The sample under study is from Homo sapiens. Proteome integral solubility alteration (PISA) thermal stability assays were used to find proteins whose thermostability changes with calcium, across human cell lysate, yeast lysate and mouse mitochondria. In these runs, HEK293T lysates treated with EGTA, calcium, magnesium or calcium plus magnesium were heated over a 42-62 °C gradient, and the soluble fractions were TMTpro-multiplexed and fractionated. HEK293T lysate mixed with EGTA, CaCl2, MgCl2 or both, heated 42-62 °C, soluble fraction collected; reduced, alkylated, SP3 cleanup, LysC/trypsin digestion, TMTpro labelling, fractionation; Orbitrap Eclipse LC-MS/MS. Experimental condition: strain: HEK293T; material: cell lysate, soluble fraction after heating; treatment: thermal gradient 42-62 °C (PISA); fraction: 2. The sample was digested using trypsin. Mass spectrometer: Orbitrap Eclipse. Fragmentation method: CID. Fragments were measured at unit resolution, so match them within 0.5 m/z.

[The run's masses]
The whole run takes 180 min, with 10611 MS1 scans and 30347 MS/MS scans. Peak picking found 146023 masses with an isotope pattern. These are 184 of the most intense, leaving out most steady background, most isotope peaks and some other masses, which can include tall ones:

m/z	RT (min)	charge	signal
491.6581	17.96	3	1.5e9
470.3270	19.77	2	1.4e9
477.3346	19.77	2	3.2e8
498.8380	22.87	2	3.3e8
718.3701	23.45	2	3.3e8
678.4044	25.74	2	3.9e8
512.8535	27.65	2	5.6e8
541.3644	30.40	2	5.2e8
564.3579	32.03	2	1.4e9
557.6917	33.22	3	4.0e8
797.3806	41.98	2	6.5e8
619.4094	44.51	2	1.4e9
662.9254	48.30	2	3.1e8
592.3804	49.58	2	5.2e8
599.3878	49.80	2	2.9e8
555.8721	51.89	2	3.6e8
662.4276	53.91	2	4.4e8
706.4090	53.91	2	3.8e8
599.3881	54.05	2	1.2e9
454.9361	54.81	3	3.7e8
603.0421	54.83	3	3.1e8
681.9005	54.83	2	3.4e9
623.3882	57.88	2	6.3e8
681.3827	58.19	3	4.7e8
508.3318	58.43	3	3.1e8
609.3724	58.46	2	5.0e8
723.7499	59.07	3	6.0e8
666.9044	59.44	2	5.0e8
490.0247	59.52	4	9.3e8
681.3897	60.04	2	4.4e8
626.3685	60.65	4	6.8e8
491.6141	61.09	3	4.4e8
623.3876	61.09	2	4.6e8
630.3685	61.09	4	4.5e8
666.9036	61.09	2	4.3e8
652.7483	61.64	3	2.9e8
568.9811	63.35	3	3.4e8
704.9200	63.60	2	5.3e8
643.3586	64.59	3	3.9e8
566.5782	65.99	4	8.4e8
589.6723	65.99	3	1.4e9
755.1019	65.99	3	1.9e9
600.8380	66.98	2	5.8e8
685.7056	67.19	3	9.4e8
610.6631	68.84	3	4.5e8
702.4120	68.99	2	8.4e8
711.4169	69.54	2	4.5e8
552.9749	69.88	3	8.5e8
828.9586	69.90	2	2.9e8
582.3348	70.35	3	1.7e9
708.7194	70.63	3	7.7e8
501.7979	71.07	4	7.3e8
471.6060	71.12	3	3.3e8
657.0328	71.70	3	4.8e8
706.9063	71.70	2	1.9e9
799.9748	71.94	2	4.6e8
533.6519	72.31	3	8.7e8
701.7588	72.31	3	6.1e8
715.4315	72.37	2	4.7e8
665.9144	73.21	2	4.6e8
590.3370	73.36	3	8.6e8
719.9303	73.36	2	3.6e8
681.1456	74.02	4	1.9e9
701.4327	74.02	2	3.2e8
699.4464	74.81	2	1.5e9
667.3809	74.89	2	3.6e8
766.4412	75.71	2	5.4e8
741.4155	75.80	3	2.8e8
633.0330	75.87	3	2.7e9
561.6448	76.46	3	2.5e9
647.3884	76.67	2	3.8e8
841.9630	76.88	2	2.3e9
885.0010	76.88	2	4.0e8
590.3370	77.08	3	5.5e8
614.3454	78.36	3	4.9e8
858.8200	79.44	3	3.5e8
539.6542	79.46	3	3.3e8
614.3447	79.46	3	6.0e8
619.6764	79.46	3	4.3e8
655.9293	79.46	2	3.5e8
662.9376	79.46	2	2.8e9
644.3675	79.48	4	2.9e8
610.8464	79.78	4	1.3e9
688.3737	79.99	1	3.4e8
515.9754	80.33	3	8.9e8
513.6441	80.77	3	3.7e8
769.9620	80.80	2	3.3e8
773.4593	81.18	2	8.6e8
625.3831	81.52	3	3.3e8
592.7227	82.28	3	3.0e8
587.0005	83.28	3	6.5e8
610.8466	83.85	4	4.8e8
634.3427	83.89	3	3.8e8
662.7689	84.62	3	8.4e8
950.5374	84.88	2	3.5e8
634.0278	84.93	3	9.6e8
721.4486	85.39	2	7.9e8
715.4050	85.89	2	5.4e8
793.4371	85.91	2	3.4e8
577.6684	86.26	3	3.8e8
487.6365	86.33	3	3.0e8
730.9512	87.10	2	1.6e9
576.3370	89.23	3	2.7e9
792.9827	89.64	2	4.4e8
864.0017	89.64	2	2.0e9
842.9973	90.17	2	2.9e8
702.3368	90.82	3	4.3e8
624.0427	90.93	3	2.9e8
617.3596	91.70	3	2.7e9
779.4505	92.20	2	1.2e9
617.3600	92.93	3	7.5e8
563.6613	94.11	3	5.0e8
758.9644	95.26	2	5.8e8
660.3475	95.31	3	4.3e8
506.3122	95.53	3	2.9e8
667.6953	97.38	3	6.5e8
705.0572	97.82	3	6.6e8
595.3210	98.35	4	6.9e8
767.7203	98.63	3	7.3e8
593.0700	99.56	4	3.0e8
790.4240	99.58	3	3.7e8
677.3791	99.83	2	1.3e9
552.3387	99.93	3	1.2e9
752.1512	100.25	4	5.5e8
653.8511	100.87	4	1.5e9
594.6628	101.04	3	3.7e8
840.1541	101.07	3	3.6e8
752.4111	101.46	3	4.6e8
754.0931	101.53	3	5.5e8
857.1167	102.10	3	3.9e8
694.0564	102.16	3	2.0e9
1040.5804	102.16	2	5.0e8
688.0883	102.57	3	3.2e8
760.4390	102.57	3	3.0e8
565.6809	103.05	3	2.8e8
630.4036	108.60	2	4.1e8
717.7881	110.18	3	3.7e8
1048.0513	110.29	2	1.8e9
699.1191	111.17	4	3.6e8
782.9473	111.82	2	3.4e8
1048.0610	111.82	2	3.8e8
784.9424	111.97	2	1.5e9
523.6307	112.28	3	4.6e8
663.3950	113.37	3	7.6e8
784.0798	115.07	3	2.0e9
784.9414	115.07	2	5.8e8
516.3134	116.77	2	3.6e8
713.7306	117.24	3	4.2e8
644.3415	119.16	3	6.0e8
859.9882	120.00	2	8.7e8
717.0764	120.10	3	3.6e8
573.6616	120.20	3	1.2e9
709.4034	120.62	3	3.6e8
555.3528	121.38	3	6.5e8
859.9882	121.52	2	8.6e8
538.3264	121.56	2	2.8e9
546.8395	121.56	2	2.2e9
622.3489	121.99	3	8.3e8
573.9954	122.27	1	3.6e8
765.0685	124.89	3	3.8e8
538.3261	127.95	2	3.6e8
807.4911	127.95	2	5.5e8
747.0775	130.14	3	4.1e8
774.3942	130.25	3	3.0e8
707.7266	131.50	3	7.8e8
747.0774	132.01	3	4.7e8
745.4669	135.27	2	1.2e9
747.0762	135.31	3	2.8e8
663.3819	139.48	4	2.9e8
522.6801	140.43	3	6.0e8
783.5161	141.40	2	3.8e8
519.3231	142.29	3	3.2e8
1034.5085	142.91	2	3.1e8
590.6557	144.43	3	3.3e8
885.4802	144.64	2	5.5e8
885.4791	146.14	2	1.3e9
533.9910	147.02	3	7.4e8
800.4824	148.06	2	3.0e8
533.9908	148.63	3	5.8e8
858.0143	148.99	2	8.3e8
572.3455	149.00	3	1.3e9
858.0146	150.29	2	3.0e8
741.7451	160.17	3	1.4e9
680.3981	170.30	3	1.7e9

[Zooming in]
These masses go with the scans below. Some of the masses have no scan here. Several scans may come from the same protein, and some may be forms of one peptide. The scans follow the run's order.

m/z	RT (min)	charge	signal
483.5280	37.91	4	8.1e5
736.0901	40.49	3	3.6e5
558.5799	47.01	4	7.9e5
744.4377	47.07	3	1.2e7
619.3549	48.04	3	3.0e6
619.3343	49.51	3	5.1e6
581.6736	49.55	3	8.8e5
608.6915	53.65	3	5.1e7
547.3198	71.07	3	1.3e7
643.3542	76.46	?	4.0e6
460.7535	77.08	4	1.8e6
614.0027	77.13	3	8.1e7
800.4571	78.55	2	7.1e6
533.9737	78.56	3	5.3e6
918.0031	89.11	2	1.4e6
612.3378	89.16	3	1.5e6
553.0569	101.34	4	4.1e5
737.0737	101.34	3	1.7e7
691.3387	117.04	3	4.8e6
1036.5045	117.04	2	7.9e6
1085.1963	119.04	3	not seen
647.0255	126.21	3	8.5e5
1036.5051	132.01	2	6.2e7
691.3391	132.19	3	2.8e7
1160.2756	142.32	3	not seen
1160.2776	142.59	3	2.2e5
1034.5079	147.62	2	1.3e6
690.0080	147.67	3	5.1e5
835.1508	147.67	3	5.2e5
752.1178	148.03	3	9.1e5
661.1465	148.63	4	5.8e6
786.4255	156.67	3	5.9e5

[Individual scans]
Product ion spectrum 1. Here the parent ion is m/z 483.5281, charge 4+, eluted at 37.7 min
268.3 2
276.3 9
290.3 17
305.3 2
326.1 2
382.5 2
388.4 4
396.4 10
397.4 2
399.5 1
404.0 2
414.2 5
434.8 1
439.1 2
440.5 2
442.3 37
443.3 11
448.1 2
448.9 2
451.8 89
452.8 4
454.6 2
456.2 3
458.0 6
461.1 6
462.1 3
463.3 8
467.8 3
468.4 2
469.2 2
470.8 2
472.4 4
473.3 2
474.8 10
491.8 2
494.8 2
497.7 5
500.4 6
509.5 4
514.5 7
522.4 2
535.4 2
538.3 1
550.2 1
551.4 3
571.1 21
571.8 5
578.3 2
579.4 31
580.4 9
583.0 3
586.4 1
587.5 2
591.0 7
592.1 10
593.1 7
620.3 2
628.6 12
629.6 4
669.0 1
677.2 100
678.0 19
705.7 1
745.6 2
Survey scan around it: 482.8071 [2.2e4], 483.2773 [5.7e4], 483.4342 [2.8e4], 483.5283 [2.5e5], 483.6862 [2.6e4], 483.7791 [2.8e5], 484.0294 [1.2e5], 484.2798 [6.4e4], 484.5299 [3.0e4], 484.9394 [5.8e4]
Peptide candidates:
1. (+304.21)-HHPDLIFC(+57.02)RK(+304.21) (99%)
Fragment assignments: 514.5 [y5++], 571.1 [y6++], 628.6 [y7++], 677.2 [y8++], 451.8 [y8+++], 442.3 [b1+], 579.4 [b2+], 290.3 [b2++], 396.4 [b4++], 509.5 [b6++], 583.0 [b7++], 414.2 [a1+], 551.4 [a2+], 443.3 [b1+ M+1], 580.4 [b2+ M+1]

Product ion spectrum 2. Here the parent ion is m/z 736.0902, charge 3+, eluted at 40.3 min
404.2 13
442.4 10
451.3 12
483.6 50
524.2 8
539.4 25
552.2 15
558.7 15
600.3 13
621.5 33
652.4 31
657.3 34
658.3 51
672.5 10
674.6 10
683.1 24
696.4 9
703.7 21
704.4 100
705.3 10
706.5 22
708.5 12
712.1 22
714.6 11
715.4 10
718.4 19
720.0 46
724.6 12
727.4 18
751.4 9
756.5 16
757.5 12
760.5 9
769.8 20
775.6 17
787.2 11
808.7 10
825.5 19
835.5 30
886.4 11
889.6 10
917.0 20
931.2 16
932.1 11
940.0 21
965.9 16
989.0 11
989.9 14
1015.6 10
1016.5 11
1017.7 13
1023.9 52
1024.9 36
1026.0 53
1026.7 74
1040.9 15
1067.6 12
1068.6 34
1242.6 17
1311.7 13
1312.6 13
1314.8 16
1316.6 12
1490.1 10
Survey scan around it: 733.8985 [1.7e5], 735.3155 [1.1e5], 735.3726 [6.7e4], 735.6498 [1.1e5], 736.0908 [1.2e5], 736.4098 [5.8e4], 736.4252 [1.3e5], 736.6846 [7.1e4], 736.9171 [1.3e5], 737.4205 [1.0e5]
Peptide candidates:
1. (+304.21)-K(+304.21)LDYGQHVVAGTPGR (90%)
Fragment assignments: 657.3 [y7+], 756.5 [y8+], 621.5 [y12++], 483.6 [b3++], 775.6 [b8++], 940.0 [b12++], 1016.5 [b14++]

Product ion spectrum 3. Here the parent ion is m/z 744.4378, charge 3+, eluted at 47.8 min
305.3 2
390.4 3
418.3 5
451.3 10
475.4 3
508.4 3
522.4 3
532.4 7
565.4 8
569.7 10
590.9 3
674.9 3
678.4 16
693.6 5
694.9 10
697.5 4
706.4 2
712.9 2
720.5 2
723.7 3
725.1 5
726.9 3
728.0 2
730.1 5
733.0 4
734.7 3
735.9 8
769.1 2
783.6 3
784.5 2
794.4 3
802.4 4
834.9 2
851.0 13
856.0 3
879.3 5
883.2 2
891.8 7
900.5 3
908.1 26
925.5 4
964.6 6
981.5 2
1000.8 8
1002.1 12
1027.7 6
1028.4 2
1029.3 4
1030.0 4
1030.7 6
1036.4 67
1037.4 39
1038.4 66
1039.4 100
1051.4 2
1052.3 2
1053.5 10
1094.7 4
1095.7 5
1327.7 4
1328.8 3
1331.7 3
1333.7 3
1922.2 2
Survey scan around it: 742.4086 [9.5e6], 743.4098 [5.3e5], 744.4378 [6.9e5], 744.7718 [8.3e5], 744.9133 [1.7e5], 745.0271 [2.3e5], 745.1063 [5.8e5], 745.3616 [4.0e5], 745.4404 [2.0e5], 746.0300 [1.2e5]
Peptide candidates:
1. (+304.21)-LGGPPGPTRPLTSSSAK(+304.21) (90%)
Fragment assignments: 451.3 [y1+], 522.4 [y2+], 305.3 [y3++], 1094.7 [y8+], 851.0 [y14++], 879.3 [y15++], 418.3 [b1+], 475.4 [b2+], 532.4 [b3+], 981.5 [b8+], 569.7 [b9++], 678.4 [y4-H2O+], 390.4 [a1+]

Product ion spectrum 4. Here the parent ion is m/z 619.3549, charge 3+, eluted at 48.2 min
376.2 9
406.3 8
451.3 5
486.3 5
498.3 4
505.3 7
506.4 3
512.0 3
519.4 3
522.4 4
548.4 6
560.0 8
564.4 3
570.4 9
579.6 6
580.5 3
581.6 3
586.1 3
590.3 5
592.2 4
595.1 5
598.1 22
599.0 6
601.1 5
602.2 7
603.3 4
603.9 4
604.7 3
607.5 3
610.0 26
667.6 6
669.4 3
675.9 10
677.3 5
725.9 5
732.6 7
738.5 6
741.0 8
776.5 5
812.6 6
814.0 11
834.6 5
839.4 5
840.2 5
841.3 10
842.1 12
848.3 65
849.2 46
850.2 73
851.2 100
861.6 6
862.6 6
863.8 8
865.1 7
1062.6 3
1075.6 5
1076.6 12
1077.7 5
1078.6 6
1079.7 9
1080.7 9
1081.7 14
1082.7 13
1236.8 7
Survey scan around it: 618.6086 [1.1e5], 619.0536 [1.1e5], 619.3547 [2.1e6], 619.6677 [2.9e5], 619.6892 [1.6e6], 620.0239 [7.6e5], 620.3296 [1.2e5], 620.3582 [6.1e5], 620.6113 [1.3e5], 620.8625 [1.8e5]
Peptide candidates:
1. (+304.21)-TVDGPSGK(+304.21)LW(+31.99)R (90%)
Fragment assignments: 498.3 [y5++], 590.3 [y7++], 1236.8 [y8+], 725.9 [y10++], 406.3 [b1+], 505.3 [b2+], 677.3 [b4+], 861.6 [b6+], 675.9 [b8++], 732.6 [b9++], 841.3 [b10++], 376.2 [y2-NH3+], 610.0 [y8-H2O++]

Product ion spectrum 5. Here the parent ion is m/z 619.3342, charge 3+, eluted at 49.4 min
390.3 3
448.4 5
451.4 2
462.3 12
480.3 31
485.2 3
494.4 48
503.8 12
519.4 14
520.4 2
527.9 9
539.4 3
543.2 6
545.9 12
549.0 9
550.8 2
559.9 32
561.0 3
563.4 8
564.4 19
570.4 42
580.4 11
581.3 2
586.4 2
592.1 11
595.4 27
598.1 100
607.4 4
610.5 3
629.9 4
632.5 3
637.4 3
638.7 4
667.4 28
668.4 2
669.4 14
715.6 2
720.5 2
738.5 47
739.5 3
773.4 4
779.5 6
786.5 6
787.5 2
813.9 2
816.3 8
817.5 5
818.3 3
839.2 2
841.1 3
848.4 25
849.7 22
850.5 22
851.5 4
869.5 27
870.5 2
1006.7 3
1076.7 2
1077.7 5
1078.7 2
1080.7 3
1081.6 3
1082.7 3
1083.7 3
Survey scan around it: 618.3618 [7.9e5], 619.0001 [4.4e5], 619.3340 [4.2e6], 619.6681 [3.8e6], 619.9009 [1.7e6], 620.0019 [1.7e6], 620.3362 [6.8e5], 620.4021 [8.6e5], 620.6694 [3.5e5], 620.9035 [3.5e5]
Peptide candidates:
1. (+304.21)-VDLM(+15.99)AHMASK(+304.21)E (99%)
Fragment assignments: 580.4 [y2+], 667.4 [y3+], 738.5 [y4+], 869.5 [y5+], 1006.7 [y6+], 503.8 [y6++], 1077.7 [y7+], 539.4 [y7++], 669.4 [y9++], 519.4 [b2+], 632.5 [b3+], 779.5 [b4+], 850.5 [b5+], 494.4 [b6++], 559.9 [b7++], 595.4 [b8++], 570.4 [b10+++], 563.4 [y2-NH3+], 720.5 [y4-H2O+], 520.4 [b2+ M+1], 581.3 [y2+ M+1], 668.4 [y3+ M+1], 739.5 [y4+ M+1], 870.5 [y5+ M+1], 1078.7 [y7+ M+1]

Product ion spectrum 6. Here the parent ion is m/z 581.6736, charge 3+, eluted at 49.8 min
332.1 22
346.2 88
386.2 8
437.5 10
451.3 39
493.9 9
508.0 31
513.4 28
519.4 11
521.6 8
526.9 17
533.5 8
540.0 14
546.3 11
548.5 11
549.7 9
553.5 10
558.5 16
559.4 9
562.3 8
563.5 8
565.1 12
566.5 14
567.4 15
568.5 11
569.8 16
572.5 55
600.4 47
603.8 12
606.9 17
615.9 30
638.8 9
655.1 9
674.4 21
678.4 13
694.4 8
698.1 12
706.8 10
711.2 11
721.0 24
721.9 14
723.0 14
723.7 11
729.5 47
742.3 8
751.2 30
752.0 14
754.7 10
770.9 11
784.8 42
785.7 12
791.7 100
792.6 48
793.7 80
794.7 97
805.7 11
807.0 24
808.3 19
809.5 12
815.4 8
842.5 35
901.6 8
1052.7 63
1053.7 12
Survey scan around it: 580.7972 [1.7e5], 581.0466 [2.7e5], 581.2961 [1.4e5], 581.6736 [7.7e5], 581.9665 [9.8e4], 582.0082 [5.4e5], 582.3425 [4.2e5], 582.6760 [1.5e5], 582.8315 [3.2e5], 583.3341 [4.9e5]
Peptide candidates:
1. (+304.21)-RTEPILESPLQR (99%)
Fragment assignments: 513.4 [y4+], 600.4 [y5+], 729.5 [y6+], 842.5 [y7+], 1052.7 [y9+], 526.9 [y9++], 562.3 [b2+], 346.2 [b3++], 901.6 [b5+], 451.3 [b5++], 508.0 [b6++], 572.5 [b7++], 615.9 [b8++], 721.0 [b10++], 784.8 [b11++], 674.4 [b3-NH3+], 563.5 [b7-H2O++], 606.9 [b8-H2O++], 1053.7 [y9+ M+1]

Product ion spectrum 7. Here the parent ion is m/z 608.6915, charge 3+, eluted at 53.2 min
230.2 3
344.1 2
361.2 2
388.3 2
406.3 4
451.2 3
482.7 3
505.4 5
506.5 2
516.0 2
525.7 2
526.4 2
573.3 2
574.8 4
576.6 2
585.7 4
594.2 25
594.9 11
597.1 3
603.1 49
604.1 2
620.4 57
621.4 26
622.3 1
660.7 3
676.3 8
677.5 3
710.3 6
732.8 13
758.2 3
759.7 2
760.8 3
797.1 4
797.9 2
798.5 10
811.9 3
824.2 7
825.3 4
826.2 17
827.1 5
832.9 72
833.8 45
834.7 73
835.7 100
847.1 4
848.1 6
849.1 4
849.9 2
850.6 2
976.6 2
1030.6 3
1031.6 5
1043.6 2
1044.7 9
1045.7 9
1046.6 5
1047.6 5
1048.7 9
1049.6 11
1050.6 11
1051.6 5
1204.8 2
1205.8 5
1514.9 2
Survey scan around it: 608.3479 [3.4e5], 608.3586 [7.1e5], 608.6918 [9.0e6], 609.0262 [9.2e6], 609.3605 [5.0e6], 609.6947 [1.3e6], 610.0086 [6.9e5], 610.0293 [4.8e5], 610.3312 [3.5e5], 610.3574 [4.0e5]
Relative to scan 4, the neutral mass is about 31.99 Da lighter. Recurring here: that scan's b1+, b2+, b8++ and b9++. Shifted by that mass, divided by the ion's charge: scan 4's y5++ to 482.7, y8+ to 1204.8.
Peptide candidates:
1. (+304.21)-TVDGPSGK(+304.21)LWR (99%)
Fragment assignments: 361.2 [y2+], 482.7 [y5++], 1050.6 [y6+], 1204.8 [y8+], 660.7 [y9++], 406.3 [b1+], 505.4 [b2+], 620.4 [b3+], 676.3 [b8++], 732.8 [b9++], 594.2 [y8-H2O++ or y8-NH3++], 506.5 [b2+ M+1], 621.4 [b3+ M+1], 1051.6 [y6+ M+1]

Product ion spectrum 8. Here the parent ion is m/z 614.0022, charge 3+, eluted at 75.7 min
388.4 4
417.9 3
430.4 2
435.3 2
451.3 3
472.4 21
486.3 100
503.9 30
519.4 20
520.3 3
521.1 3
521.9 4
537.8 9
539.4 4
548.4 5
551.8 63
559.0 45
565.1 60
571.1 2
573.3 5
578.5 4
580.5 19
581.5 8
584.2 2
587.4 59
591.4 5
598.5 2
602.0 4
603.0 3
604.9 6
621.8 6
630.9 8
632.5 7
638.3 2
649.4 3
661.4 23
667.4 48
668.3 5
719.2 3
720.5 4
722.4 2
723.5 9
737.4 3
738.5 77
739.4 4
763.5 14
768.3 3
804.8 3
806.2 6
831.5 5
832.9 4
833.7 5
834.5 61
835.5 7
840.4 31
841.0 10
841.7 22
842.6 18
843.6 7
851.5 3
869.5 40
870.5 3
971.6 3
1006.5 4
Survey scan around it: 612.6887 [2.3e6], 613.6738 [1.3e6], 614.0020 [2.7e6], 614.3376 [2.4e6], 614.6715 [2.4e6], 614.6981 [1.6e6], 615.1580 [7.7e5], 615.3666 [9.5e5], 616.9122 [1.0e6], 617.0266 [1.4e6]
Against scan 5, the neutral mass is about 16.00 Da lighter. The peaks in common include that scan's b3+, y2+, y3+, y4+, y5+, y6+, y6++ and y7++. Shifted by that mass, divided by the ion's charge: that scan's b4+ to 763.5, b5+ to 834.5, b6++ to 486.3, b7++ to 551.8, b8++ to 587.4.
Peptide candidates:
1. (+304.21)-VDLMAHMASK(+304.21)E (99%)
Fragment assignments: 580.5 [y2+], 667.4 [y3+], 738.5 [y4+], 869.5 [y5+], 1006.5 [y6+], 503.9 [y6++], 539.4 [y7++], 604.9 [y8++], 661.4 [y9++], 519.4 [b2+], 632.5 [b3+], 763.5 [b4+], 834.5 [b5+], 971.6 [b6+], 486.3 [b6++], 551.8 [b7++], 587.4 [b8++], 630.9 [b9++], 565.1 [b10+++], 649.4 [y3-H2O+], 720.5 [y4-H2O+], 520.3 [b2+ M+1], 581.5 [y2+ M+1], 668.3 [y3+ M+1], 739.4 [y4+ M+1], 835.5 [b5+ M+1], 870.5 [y5+ M+1]

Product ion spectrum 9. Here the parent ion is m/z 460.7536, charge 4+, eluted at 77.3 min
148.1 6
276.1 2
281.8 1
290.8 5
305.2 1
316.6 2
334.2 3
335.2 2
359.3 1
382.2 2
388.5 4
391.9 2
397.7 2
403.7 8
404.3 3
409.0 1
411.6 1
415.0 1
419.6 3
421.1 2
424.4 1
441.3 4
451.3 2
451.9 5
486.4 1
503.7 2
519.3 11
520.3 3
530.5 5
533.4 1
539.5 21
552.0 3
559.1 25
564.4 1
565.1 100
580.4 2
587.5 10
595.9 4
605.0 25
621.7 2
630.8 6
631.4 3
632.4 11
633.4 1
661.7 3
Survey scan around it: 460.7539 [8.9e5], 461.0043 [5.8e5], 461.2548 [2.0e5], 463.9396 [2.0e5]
The same neutral mass as scan 8, in a different charge state, but 2 min later. Shared peaks include scan 8's b3+, b7++, b8++, b9++, b10+++, y2+, y7++ and y8++.
Peptide candidates:
1. (+304.21)-VDLMAHMASK(+304.21)E (99%)
Fragment assignments: 148.1 [y1+], 580.4 [y2+], 290.8 [y2++], 334.2 [y3++], 539.5 [y7++], 605.0 [y8++], 404.3 [b1+], 519.3 [b2+], 632.4 [b3+], 552.0 [b7++], 587.5 [b8++], 630.8 [b9++], 565.1 [b10+++], 595.9 [y8-H2O++], 520.3 [b2+ M+1], 633.4 [b3+ M+1]

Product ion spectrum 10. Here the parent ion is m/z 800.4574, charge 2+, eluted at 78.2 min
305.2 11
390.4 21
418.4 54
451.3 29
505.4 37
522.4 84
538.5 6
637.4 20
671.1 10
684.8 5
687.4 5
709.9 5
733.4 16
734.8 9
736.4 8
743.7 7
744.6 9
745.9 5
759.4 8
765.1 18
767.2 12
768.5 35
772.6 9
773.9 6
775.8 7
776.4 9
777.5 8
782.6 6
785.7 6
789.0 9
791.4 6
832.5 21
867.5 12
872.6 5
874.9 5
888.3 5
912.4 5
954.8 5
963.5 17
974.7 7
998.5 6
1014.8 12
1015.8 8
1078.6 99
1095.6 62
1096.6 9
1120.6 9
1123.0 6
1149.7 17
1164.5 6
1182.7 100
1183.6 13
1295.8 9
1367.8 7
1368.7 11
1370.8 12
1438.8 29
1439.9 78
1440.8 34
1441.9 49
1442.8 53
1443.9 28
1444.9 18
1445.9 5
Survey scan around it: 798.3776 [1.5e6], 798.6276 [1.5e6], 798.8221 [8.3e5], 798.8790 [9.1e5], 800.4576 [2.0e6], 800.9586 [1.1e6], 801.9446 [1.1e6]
Peptide candidates:
1. (+304.21)-ISPMVMDAK(+304.21) (99%)
Fragment assignments: 451.3 [y1+], 522.4 [y2+], 637.4 [y3+], 768.5 [y4+], 867.5 [y5+], 998.5 [y6+], 1095.6 [y7+], 1182.7 [y8+], 418.4 [b1+], 505.4 [b2+], 733.4 [b4+], 832.5 [b5+], 963.5 [b6+], 1078.6 [b7+], 1149.7 [b8+], 1164.5 [y8-H2O+], 390.4 [a1+], 791.4 [prec-H2O++], 1096.6 [y7+ M+1], 1183.6 [y8+ M+1]

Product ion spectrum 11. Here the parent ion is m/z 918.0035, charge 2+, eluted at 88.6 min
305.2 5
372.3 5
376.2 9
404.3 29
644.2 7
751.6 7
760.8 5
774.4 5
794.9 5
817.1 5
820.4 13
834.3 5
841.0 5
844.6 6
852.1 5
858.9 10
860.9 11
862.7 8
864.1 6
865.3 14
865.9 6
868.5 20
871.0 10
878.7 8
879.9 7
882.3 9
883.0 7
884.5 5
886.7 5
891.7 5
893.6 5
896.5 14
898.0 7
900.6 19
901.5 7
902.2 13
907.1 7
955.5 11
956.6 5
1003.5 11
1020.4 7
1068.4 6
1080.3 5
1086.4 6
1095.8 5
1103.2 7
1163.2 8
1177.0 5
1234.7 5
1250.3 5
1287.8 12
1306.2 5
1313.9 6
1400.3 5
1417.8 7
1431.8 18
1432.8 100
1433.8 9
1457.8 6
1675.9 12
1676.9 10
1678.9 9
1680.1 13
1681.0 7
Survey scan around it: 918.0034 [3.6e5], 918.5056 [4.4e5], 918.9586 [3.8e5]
Peptide candidates:
1. (+304.21)-VPTANVSVVDLTC(+57.02)R (90%)
Fragment assignments: 862.7 [y7+], 1431.8 [y13+], 404.3 [b1+], 886.7 [b6+], 844.6 [y7-H2O+], 868.5 [b6-H2O+], 955.5 [b7-H2O+], 376.2 [a1+]

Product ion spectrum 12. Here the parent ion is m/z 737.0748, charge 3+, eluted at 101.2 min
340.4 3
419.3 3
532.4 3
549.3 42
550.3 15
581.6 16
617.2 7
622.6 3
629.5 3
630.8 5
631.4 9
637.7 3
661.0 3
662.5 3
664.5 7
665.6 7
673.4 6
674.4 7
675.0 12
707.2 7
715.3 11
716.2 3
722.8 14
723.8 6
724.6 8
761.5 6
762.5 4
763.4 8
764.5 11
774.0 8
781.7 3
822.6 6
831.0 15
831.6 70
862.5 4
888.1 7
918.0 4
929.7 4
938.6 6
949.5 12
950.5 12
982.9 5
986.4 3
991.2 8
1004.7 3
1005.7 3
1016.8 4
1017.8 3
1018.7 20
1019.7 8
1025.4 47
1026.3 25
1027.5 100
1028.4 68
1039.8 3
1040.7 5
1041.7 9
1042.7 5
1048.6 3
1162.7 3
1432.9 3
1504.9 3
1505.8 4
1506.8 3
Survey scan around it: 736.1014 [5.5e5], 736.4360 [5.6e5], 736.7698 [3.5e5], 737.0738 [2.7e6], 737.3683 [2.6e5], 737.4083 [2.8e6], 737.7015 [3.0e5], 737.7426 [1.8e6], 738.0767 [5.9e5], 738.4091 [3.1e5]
Peptide candidates:
1. (+304.21)-AFRVPTANVSVVDLTC(+57.02)R (99%)
Fragment assignments: 549.3 [y4+], 664.5 [y5+], 763.4 [y6+], 862.5 [y7+], 949.5 [y8+], 1048.6 [y9+], 1162.7 [y10+], 340.4 [b3++], 581.6 [b8++], 674.4 [b10++], 831.0 [b13++], 419.3 [y3-NH3+], 662.5 [b3-NH3+], 761.5 [b4-NH3+], 764.5 [b12-H2O++], 550.3 [y4+ M+1]

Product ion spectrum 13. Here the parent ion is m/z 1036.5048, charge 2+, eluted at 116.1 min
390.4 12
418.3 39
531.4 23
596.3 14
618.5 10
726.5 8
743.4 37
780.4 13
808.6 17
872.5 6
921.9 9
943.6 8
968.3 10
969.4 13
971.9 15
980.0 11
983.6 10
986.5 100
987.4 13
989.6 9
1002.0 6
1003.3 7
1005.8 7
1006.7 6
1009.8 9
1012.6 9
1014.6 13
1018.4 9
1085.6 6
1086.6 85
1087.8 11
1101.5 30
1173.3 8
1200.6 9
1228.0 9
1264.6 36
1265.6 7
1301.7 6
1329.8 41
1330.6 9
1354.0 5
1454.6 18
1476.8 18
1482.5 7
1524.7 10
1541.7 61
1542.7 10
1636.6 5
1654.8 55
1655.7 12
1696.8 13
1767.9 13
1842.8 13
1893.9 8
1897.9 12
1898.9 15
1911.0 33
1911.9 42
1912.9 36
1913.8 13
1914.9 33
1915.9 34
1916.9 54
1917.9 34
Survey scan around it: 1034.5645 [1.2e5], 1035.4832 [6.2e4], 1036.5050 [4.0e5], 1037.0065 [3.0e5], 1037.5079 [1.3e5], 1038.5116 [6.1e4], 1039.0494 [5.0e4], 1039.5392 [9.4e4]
Peptide candidates:
1. (+304.21)-LISW(+3.99)YDNEFGYSNR (90%)
Fragment assignments: 596.3 [y5+], 743.4 [y6+], 872.5 [y7+], 986.5 [y8+], 1101.5 [y9+], 1264.6 [y10+], 1454.6 [y11+], 1541.7 [y12+], 1654.8 [y13+], 418.3 [b1+], 531.4 [b2+], 618.5 [b3+], 808.6 [b4+], 1086.6 [b6+], 1200.6 [b7+], 1329.8 [b8+], 1476.8 [b9+], 1696.8 [b11+], 1897.9 [b13+], 726.5 [y6-NH3+], 969.4 [y8-NH3+], 1524.7 [y12-NH3+], 1636.6 [y13-H2O+], 390.4 [a1+], 943.6 [a5+], 1301.7 [a8+], 987.4 [y8+ M+1], 1087.8 [b6+ M+1], 1265.6 [y10+ M+1], 1330.6 [b8+ M+1], 1542.7 [y12+ M+1], 1655.7 [y13+ M+1], 1898.9 [b13+ M+1]

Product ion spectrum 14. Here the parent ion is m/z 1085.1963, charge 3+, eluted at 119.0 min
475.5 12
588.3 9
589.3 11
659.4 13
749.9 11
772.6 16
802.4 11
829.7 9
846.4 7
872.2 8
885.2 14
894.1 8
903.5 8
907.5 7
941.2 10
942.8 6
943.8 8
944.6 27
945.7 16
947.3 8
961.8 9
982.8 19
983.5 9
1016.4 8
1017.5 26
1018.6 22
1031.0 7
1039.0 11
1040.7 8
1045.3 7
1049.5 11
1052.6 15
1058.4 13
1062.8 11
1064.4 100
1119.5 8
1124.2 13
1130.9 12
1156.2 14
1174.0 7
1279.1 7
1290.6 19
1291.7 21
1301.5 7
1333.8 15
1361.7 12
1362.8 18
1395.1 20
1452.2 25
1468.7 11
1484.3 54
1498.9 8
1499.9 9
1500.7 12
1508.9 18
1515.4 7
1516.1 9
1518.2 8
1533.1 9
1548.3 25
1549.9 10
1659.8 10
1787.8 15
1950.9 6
Peptide candidates:
1. (+304.21)-GLLALGDYM(+15.99)NVQC(+57.02)HAC(+57.02)IGGTNVGEDIR (99%)
Fragment assignments: 589.3 [y5+], 802.4 [y7+], 903.5 [y8+], 1017.5 [y10+], 1290.6 [y12+], 1498.9 [y14+], 749.9 [y14++], 894.1 [y16++], 943.8 [y17++], 1333.8 [y24++], 588.3 [b3+], 659.4 [b4+], 772.6 [b5+], 944.6 [b7+], 947.3 [b14++], 982.8 [b15++], 1062.8 [b16++], 1119.5 [b17++], 829.7 [b6+ or y15++], 1361.7 [y13+ or b23++], 945.7 [b7+ M+1], 1499.9 [y14+ M+1]

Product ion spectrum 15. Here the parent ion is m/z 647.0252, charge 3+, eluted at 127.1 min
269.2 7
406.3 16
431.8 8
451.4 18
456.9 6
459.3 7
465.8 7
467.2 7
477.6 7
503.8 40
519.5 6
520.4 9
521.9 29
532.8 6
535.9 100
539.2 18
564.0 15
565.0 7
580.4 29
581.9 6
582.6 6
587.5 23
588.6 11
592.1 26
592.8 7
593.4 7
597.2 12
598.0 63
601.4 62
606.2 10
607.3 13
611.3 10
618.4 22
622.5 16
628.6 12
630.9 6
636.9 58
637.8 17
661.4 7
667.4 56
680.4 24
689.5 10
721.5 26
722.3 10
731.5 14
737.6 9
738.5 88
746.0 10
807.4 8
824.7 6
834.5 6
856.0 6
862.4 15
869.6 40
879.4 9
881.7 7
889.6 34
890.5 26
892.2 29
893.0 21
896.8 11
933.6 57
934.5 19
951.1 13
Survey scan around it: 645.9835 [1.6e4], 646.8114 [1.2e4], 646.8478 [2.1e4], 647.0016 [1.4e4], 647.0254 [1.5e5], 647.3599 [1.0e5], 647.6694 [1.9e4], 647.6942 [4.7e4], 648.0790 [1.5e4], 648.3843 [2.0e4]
Against scan 9, this peptide measures about 99.07 Da heavier. The peaks in common include scan 9's y2+ and y7++. Moved by the same mass, divided by the ion's charge: scan 9's b2+ to 618.4 (b3+ here), b3+ to 731.5 (b4+ here), b7++ to 601.4 (b8++ here), b8++ to 636.9 (b9++ here), b9++ to 680.4 (b10++ here).
Peptide candidates:
1. (+304.21)-VVDLMAHMASK(+304.21)E (99%)
Fragment assignments: 580.4 [y2+], 667.4 [y3+], 738.5 [y4+], 869.6 [y5+], 503.8 [y6++], 539.2 [y7++], 661.4 [y9++], 618.4 [b3+], 731.5 [b4+], 862.4 [b5+], 933.6 [b6+], 535.9 [b7++], 601.4 [b8++], 636.9 [b9++], 680.4 [b10++], 896.8 [b11++], 721.5 [y4-NH3+], 722.3 [y4-NH3+ M+1], 934.5 [b6+ M+1]

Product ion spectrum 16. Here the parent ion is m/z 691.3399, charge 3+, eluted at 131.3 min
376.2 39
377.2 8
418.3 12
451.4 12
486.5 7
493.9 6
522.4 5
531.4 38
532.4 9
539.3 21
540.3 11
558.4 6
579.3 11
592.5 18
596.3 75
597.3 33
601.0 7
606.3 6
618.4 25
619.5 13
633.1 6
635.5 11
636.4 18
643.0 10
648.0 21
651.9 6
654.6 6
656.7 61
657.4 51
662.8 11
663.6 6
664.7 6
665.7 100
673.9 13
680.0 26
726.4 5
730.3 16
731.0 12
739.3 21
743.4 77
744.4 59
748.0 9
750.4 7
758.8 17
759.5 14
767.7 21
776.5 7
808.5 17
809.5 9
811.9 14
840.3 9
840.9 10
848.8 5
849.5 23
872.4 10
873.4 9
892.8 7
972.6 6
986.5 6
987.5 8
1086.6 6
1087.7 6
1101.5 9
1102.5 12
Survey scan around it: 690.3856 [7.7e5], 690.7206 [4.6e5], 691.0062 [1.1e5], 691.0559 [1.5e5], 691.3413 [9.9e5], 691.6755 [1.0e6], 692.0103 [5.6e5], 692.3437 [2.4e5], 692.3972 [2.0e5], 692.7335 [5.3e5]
The same neutral mass as scan 13, at another charge, but 15 min later. The peaks in common include scan 13's b3+, b4+, b6+, y5+, y6+, y7+, y8+ and y9+.
Peptide candidates:
1. (+304.21)-LISW(+3.99)YDNEFGYSNR (90%)
Fragment assignments: 376.2 [y3+], 539.3 [y4+], 596.3 [y5+], 743.4 [y6+], 872.4 [y7+], 986.5 [y8+], 493.9 [y8++], 1101.5 [y9+], 633.1 [y10++], 418.3 [b1+], 531.4 [b2+], 618.4 [b3+], 808.5 [b4+], 1086.6 [b6+], 601.0 [b7++], 665.7 [b8++], 767.7 [b10++], 579.3 [y5-NH3+], 726.4 [y6-NH3+], 377.2 [y3+ M+1], 532.4 [b2+ M+1], 597.3 [y5+ M+1], 619.5 [b3+ M+1], 809.5 [b4+ M+1]

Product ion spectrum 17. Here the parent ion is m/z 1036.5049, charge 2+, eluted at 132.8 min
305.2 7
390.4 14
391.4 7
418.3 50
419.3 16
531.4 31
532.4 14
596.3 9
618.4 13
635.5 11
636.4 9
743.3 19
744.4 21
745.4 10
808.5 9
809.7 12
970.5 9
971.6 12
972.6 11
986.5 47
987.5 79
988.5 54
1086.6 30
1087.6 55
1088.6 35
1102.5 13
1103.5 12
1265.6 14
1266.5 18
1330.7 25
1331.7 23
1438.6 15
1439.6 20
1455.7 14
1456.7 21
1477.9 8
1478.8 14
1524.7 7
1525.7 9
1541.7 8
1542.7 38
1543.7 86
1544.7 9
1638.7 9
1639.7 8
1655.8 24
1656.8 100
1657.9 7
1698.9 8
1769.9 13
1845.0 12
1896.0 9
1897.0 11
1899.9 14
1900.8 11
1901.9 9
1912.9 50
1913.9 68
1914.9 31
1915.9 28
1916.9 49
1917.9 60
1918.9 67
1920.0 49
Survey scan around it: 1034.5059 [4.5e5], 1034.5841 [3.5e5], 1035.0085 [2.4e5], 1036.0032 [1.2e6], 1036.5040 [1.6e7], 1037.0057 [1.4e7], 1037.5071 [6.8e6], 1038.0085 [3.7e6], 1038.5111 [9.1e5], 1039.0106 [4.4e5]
Peptide candidates:
1. (+304.21)-LISW(+3.99)YDNEFGYSNR (40%)
2. another sequence or form (60%)
Fragment assignments: 596.3 [y5+], 743.3 [y6+], 986.5 [y8+], 1541.7 [y12+], 418.3 [b1+], 531.4 [b2+], 618.4 [b3+], 808.5 [b4+], 971.6 [b5+], 1086.6 [b6+], 1524.7 [y12-NH3+], 390.4 [a1+], 419.3 [b1+ M+1], 532.4 [b2+ M+1]

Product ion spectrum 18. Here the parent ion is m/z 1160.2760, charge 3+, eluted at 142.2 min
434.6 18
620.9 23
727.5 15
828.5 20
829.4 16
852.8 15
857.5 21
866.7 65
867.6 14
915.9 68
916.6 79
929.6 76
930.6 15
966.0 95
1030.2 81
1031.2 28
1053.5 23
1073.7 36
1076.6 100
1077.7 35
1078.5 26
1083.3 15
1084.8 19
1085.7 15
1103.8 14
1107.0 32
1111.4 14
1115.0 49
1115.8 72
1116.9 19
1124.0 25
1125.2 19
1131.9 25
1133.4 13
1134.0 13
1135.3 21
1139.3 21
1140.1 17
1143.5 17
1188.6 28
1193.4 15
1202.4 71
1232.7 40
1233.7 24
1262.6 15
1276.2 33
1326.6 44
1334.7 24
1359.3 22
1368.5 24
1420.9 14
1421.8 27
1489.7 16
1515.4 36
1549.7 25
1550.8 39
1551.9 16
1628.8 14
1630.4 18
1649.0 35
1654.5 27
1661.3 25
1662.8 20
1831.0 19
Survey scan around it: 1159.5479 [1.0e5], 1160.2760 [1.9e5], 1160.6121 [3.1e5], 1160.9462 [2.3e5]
Peptide candidates:
1. (+304.21)-IK(+304.21)W(+31.99)GDAGAEYVVESTGVFTTM(+15.99)EK(+304.21) (80%)
2. another sequence or form (20%)
Fragment assignments: 727.5 [y3+], 828.5 [y4+], 929.6 [y5+], 1076.6 [y6+], 1232.7 [y8+], 1420.9 [y10+], 1549.7 [y11+], 1649.0 [y12+], 1084.8 [y17++], 620.9 [b5++], 866.7 [b10++], 1831.0 [b11+], 915.9 [b11++], 966.0 [b12++], 1030.2 [b13++], 1073.7 [b14++], 1124.0 [b15++], 1202.4 [b17++], 1326.6 [b19++], 1421.8 [b8-H2O+], 1550.8 [b9-H2O+], 1193.4 [b17-H2O++], 930.6 [y5+ M+1], 1077.7 [y6+ M+1], 1233.7 [y8+ M+1], 1551.9 [b9-H2O+ M+1]

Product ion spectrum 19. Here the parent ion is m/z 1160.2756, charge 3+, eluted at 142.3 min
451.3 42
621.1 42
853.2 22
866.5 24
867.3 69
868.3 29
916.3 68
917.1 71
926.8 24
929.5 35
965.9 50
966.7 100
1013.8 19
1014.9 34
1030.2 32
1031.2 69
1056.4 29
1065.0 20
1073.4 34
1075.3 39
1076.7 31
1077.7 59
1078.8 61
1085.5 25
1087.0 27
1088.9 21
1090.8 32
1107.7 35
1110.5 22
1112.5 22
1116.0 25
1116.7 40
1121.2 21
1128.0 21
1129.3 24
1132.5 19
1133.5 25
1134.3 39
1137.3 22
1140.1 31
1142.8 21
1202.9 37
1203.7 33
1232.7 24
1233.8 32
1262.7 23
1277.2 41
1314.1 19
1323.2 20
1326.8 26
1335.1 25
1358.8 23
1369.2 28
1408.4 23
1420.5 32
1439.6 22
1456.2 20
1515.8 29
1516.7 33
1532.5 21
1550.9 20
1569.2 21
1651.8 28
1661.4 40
Peptide candidates:
1. (+304.21)-IK(+304.21)W(+31.99)GDAGAEYVVESTGVFTTM(+15.99)EK(+304.21) (80%)
2. another sequence or form (20%)
Fragment assignments: 451.3 [y1+], 929.5 [y5+], 1076.7 [y6+], 1232.7 [y8+], 1420.5 [y10+], 1056.4 [y16++], 621.1 [b5++], 1439.6 [b8+], 866.5 [b10++], 916.3 [b11++], 965.9 [b12++], 1030.2 [b13++], 1073.4 [b14++], 1107.7 [b4-H2O+], 1550.9 [b9-H2O+]

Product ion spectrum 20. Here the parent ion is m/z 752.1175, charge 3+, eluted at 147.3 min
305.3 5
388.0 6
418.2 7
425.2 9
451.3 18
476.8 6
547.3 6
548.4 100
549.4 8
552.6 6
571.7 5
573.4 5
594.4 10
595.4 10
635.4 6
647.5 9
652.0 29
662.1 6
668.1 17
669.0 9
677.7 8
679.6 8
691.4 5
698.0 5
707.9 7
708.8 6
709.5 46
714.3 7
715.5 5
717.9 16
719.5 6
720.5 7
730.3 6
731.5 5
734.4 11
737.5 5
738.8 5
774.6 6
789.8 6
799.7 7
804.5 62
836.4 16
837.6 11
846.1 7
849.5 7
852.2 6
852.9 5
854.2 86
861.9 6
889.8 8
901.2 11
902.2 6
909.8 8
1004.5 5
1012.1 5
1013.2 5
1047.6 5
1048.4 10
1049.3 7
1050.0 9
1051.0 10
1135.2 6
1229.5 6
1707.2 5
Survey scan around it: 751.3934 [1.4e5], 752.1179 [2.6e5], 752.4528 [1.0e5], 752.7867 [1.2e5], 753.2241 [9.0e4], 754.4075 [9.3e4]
Peptide candidates:
1. (+304.21)-K(+304.21)FTFGLDW(+3.99)VPK(+304.21) (90%)
Fragment assignments: 451.3 [y1+], 548.4 [y2+], 647.5 [y3+], 476.8 [y5++], 635.4 [y8++], 737.5 [b1+], 652.0 [b6++], 804.5 [b8++], 854.2 [b9++], 709.5 [a1+ or b7++], 549.4 [y2+ M+1]

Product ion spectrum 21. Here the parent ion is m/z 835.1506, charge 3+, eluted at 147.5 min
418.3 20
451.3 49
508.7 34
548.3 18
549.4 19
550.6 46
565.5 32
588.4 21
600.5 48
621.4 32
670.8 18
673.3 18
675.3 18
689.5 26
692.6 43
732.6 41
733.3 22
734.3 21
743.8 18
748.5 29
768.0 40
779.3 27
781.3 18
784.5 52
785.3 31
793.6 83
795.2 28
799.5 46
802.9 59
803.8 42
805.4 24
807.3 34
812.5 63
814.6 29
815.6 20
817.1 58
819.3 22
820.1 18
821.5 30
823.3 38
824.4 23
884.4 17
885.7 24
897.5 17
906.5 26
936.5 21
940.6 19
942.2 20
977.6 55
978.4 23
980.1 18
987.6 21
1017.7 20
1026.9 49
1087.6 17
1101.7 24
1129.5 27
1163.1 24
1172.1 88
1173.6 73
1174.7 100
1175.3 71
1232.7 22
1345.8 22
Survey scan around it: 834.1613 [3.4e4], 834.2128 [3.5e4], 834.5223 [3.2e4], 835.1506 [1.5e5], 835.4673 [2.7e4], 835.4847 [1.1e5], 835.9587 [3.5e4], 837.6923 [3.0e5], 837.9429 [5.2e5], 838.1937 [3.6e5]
Peptide candidates:
1. (+304.21)-LGISPLMLAAMNGHTAAVK(+304.21) (99%)
Fragment assignments: 451.3 [y1+], 550.6 [y2+], 621.4 [y3+], 692.6 [y4+], 793.6 [y5+], 987.6 [y7+], 1101.7 [y8+], 1232.7 [y9+], 418.3 [b1+], 588.4 [b3+], 885.7 [b6+], 942.2 [b16++], 977.6 [b17++]

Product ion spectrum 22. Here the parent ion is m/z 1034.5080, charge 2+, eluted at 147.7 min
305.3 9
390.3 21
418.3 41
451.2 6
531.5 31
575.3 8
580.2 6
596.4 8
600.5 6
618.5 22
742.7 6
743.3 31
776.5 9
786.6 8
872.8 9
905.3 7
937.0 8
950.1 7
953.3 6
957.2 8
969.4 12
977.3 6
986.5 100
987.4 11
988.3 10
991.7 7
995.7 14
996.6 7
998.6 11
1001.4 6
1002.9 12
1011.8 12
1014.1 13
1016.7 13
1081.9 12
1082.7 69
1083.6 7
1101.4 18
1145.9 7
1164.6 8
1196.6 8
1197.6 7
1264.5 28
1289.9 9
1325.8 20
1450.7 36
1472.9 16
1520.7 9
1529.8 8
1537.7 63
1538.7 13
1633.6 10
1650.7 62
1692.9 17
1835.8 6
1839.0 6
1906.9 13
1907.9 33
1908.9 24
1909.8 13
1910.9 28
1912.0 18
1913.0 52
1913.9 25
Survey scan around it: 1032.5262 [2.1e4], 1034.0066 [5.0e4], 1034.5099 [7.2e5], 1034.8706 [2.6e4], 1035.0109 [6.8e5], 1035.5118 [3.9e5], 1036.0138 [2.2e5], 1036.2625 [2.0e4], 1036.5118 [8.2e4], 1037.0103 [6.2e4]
Against scan 13, the neutral mass is about 3.99 Da lighter. Recurring here: scan 13's b1+, b2+, b3+, y5+, y6+, y8+, y9+ and y10+. Moved by the same mass: that scan's b6+ to 1082.7, b7+ to 1196.6, b8+ to 1325.8, b9+ to 1472.9, b11+ to 1692.9.
Peptide candidates:
1. (+304.21)-LISWYDNEFGYSNR (99%)
Fragment assignments: 596.4 [y5+], 743.3 [y6+], 986.5 [y8+], 1101.4 [y9+], 1264.5 [y10+], 1450.7 [y11+], 1537.7 [y12+], 1650.7 [y13+], 418.3 [b1+], 531.5 [b2+], 618.5 [b3+], 1082.7 [b6+], 1196.6 [b7+], 1325.8 [b8+], 1472.9 [b9+], 1529.8 [b10+], 1692.9 [b11+], 969.4 [y8-NH3+], 1520.7 [y12-NH3+], 600.5 [b3-H2O+], 786.6 [b4-H2O+], 390.3 [a1+], 776.5 [a4+], 987.4 [y8+ M+1], 1197.6 [b7+ M+1], 1538.7 [y12+ M+1]

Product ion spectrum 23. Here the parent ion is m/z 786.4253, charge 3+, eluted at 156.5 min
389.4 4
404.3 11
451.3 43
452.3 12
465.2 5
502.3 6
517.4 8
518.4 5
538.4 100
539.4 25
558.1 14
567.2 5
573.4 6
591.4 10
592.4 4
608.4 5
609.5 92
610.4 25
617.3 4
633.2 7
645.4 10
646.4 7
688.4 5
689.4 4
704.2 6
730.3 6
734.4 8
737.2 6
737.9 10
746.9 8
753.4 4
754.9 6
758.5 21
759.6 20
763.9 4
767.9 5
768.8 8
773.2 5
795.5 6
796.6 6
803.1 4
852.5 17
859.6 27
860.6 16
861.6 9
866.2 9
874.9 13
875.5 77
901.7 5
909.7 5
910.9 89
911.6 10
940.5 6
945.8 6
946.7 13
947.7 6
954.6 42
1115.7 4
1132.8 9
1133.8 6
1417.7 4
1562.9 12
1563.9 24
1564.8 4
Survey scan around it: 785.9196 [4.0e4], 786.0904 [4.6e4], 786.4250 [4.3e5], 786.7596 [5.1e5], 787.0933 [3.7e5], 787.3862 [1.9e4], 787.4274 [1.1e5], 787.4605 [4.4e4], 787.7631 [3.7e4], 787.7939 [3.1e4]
Peptide candidates:
1. (+304.21)-VLQLTSWDEDAWASK(+304.21) (99%)
Fragment assignments: 451.3 [y1+], 538.4 [y2+], 609.5 [y3+], 795.5 [y4+], 404.3 [b1+], 517.4 [b2+], 645.4 [b3+], 758.5 [b4+], 859.6 [b5+], 946.7 [b6+], 1132.8 [b7+], 1562.9 [b11+], 874.9 [b12++], 910.9 [b13++], 591.4 [y3-H2O+], 1115.7 [b7-NH3+], 558.1 [b7-H2O++], 866.2 [b12-H2O++], 452.3 [y1+ M+1], 539.4 [y2+ M+1], 610.4 [y3+ M+1], 860.6 [b5+ M+1], 947.7 [b6+ M+1], 1133.8 [b7+ M+1]

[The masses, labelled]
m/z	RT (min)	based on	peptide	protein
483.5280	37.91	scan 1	(+304.21)-HHPDLIFC(+57.02)RK(+304.21)	PHF5A
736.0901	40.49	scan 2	(+304.21)-K(+304.21)LDYGQHVVAGTPGR	EIF4A3
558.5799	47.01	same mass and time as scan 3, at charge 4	(+304.21)-LGGPPGPTRPLTSSSAK(+304.21)	ASPSCR1
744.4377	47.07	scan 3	(+304.21)-LGGPPGPTRPLTSSSAK(+304.21)	ASPSCR1
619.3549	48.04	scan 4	(+304.21)-TVDGPSGK(+304.21)LW(+31.99)R	GAPDH
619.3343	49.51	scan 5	(+304.21)-VDLM(+15.99)AHMASK(+304.21)E	GAPDH
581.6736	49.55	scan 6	(+304.21)-RTEPILESPLQR	TNIK
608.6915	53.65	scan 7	(+304.21)-TVDGPSGK(+304.21)LWR	GAPDH
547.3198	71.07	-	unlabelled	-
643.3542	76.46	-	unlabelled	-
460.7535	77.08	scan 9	(+304.21)-VDLMAHMASK(+304.21)E	GAPDH
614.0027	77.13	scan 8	(+304.21)-VDLMAHMASK(+304.21)E	GAPDH
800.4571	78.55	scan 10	(+304.21)-ISPMVMDAK(+304.21)	VCL
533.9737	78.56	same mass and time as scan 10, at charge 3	(+304.21)-ISPMVMDAK(+304.21)	VCL
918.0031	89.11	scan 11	(+304.21)-VPTANVSVVDLTC(+57.02)R	GAPDH
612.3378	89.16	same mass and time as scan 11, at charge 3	(+304.21)-VPTANVSVVDLTC(+57.02)R	GAPDH
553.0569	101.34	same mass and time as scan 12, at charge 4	(+304.21)-AFRVPTANVSVVDLTC(+57.02)R	GAPDH
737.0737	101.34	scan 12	(+304.21)-AFRVPTANVSVVDLTC(+57.02)R	GAPDH
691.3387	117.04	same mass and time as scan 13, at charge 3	(+304.21)-LISW(+3.99)YDNEFGYSNR	GAPDH
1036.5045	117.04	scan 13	(+304.21)-LISW(+3.99)YDNEFGYSNR	GAPDH
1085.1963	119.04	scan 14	(+304.21)-GLLALGDYM(+15.99)NVQC(+57.02)HAC(+57.02)IGGTNVGEDIR	EIF4A3
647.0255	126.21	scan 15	(+304.21)-VVDLMAHMASK(+304.21)E	GAPDH
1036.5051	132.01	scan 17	(+304.21)-LISW(+3.99)YDNEFGYSNR (only a guess)	GAPDH, if the peptide is right
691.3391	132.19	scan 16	(+304.21)-LISW(+3.99)YDNEFGYSNR	GAPDH
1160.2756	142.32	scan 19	(+304.21)-IK(+304.21)W(+31.99)GDAGAEYVVESTGVFTTM(+15.99)EK(+304.21) (uncertain)	GAPDH, if the peptide is right
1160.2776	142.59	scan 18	(+304.21)-IK(+304.21)W(+31.99)GDAGAEYVVESTGVFTTM(+15.99)EK(+304.21) (uncertain)	GAPDH, if the peptide is right
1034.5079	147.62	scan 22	(+304.21)-LISWYDNEFGYSNR	GAPDH
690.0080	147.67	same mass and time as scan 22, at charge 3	(+304.21)-LISWYDNEFGYSNR	GAPDH
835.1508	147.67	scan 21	(+304.21)-LGISPLMLAAMNGHTAAVK(+304.21)	ANKRD17
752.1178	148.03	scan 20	(+304.21)-K(+304.21)FTFGLDW(+3.99)VPK(+304.21)	USP5 (or a close relative)
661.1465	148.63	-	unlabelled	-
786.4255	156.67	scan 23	(+304.21)-VLQLTSWDEDAWASK(+304.21)	VCL

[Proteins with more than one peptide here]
- Scans 2 and 14: 2 peptides of Eukaryotic initiation factor 4A-III (EIF4A3, P38919). These scans cover residues 125-166 of its 411 residues.
- Scans 4, 5, 7, 8, 9, 11, 12, 13, 15, 16 and 22: 6 peptides of Glyceraldehyde-3-phosphate dehydrogenase (GAPDH, P04406). These scans cover residues 187-197, 232-248 and 310-335 of its 335 residues. Scans 17, 18 and 19 may belong here too.
- Scans 10 and 23: 2 peptides of Vinculin (VCL, P18206). These scans cover residues 247-261 and 794-802 of its 1134 residues.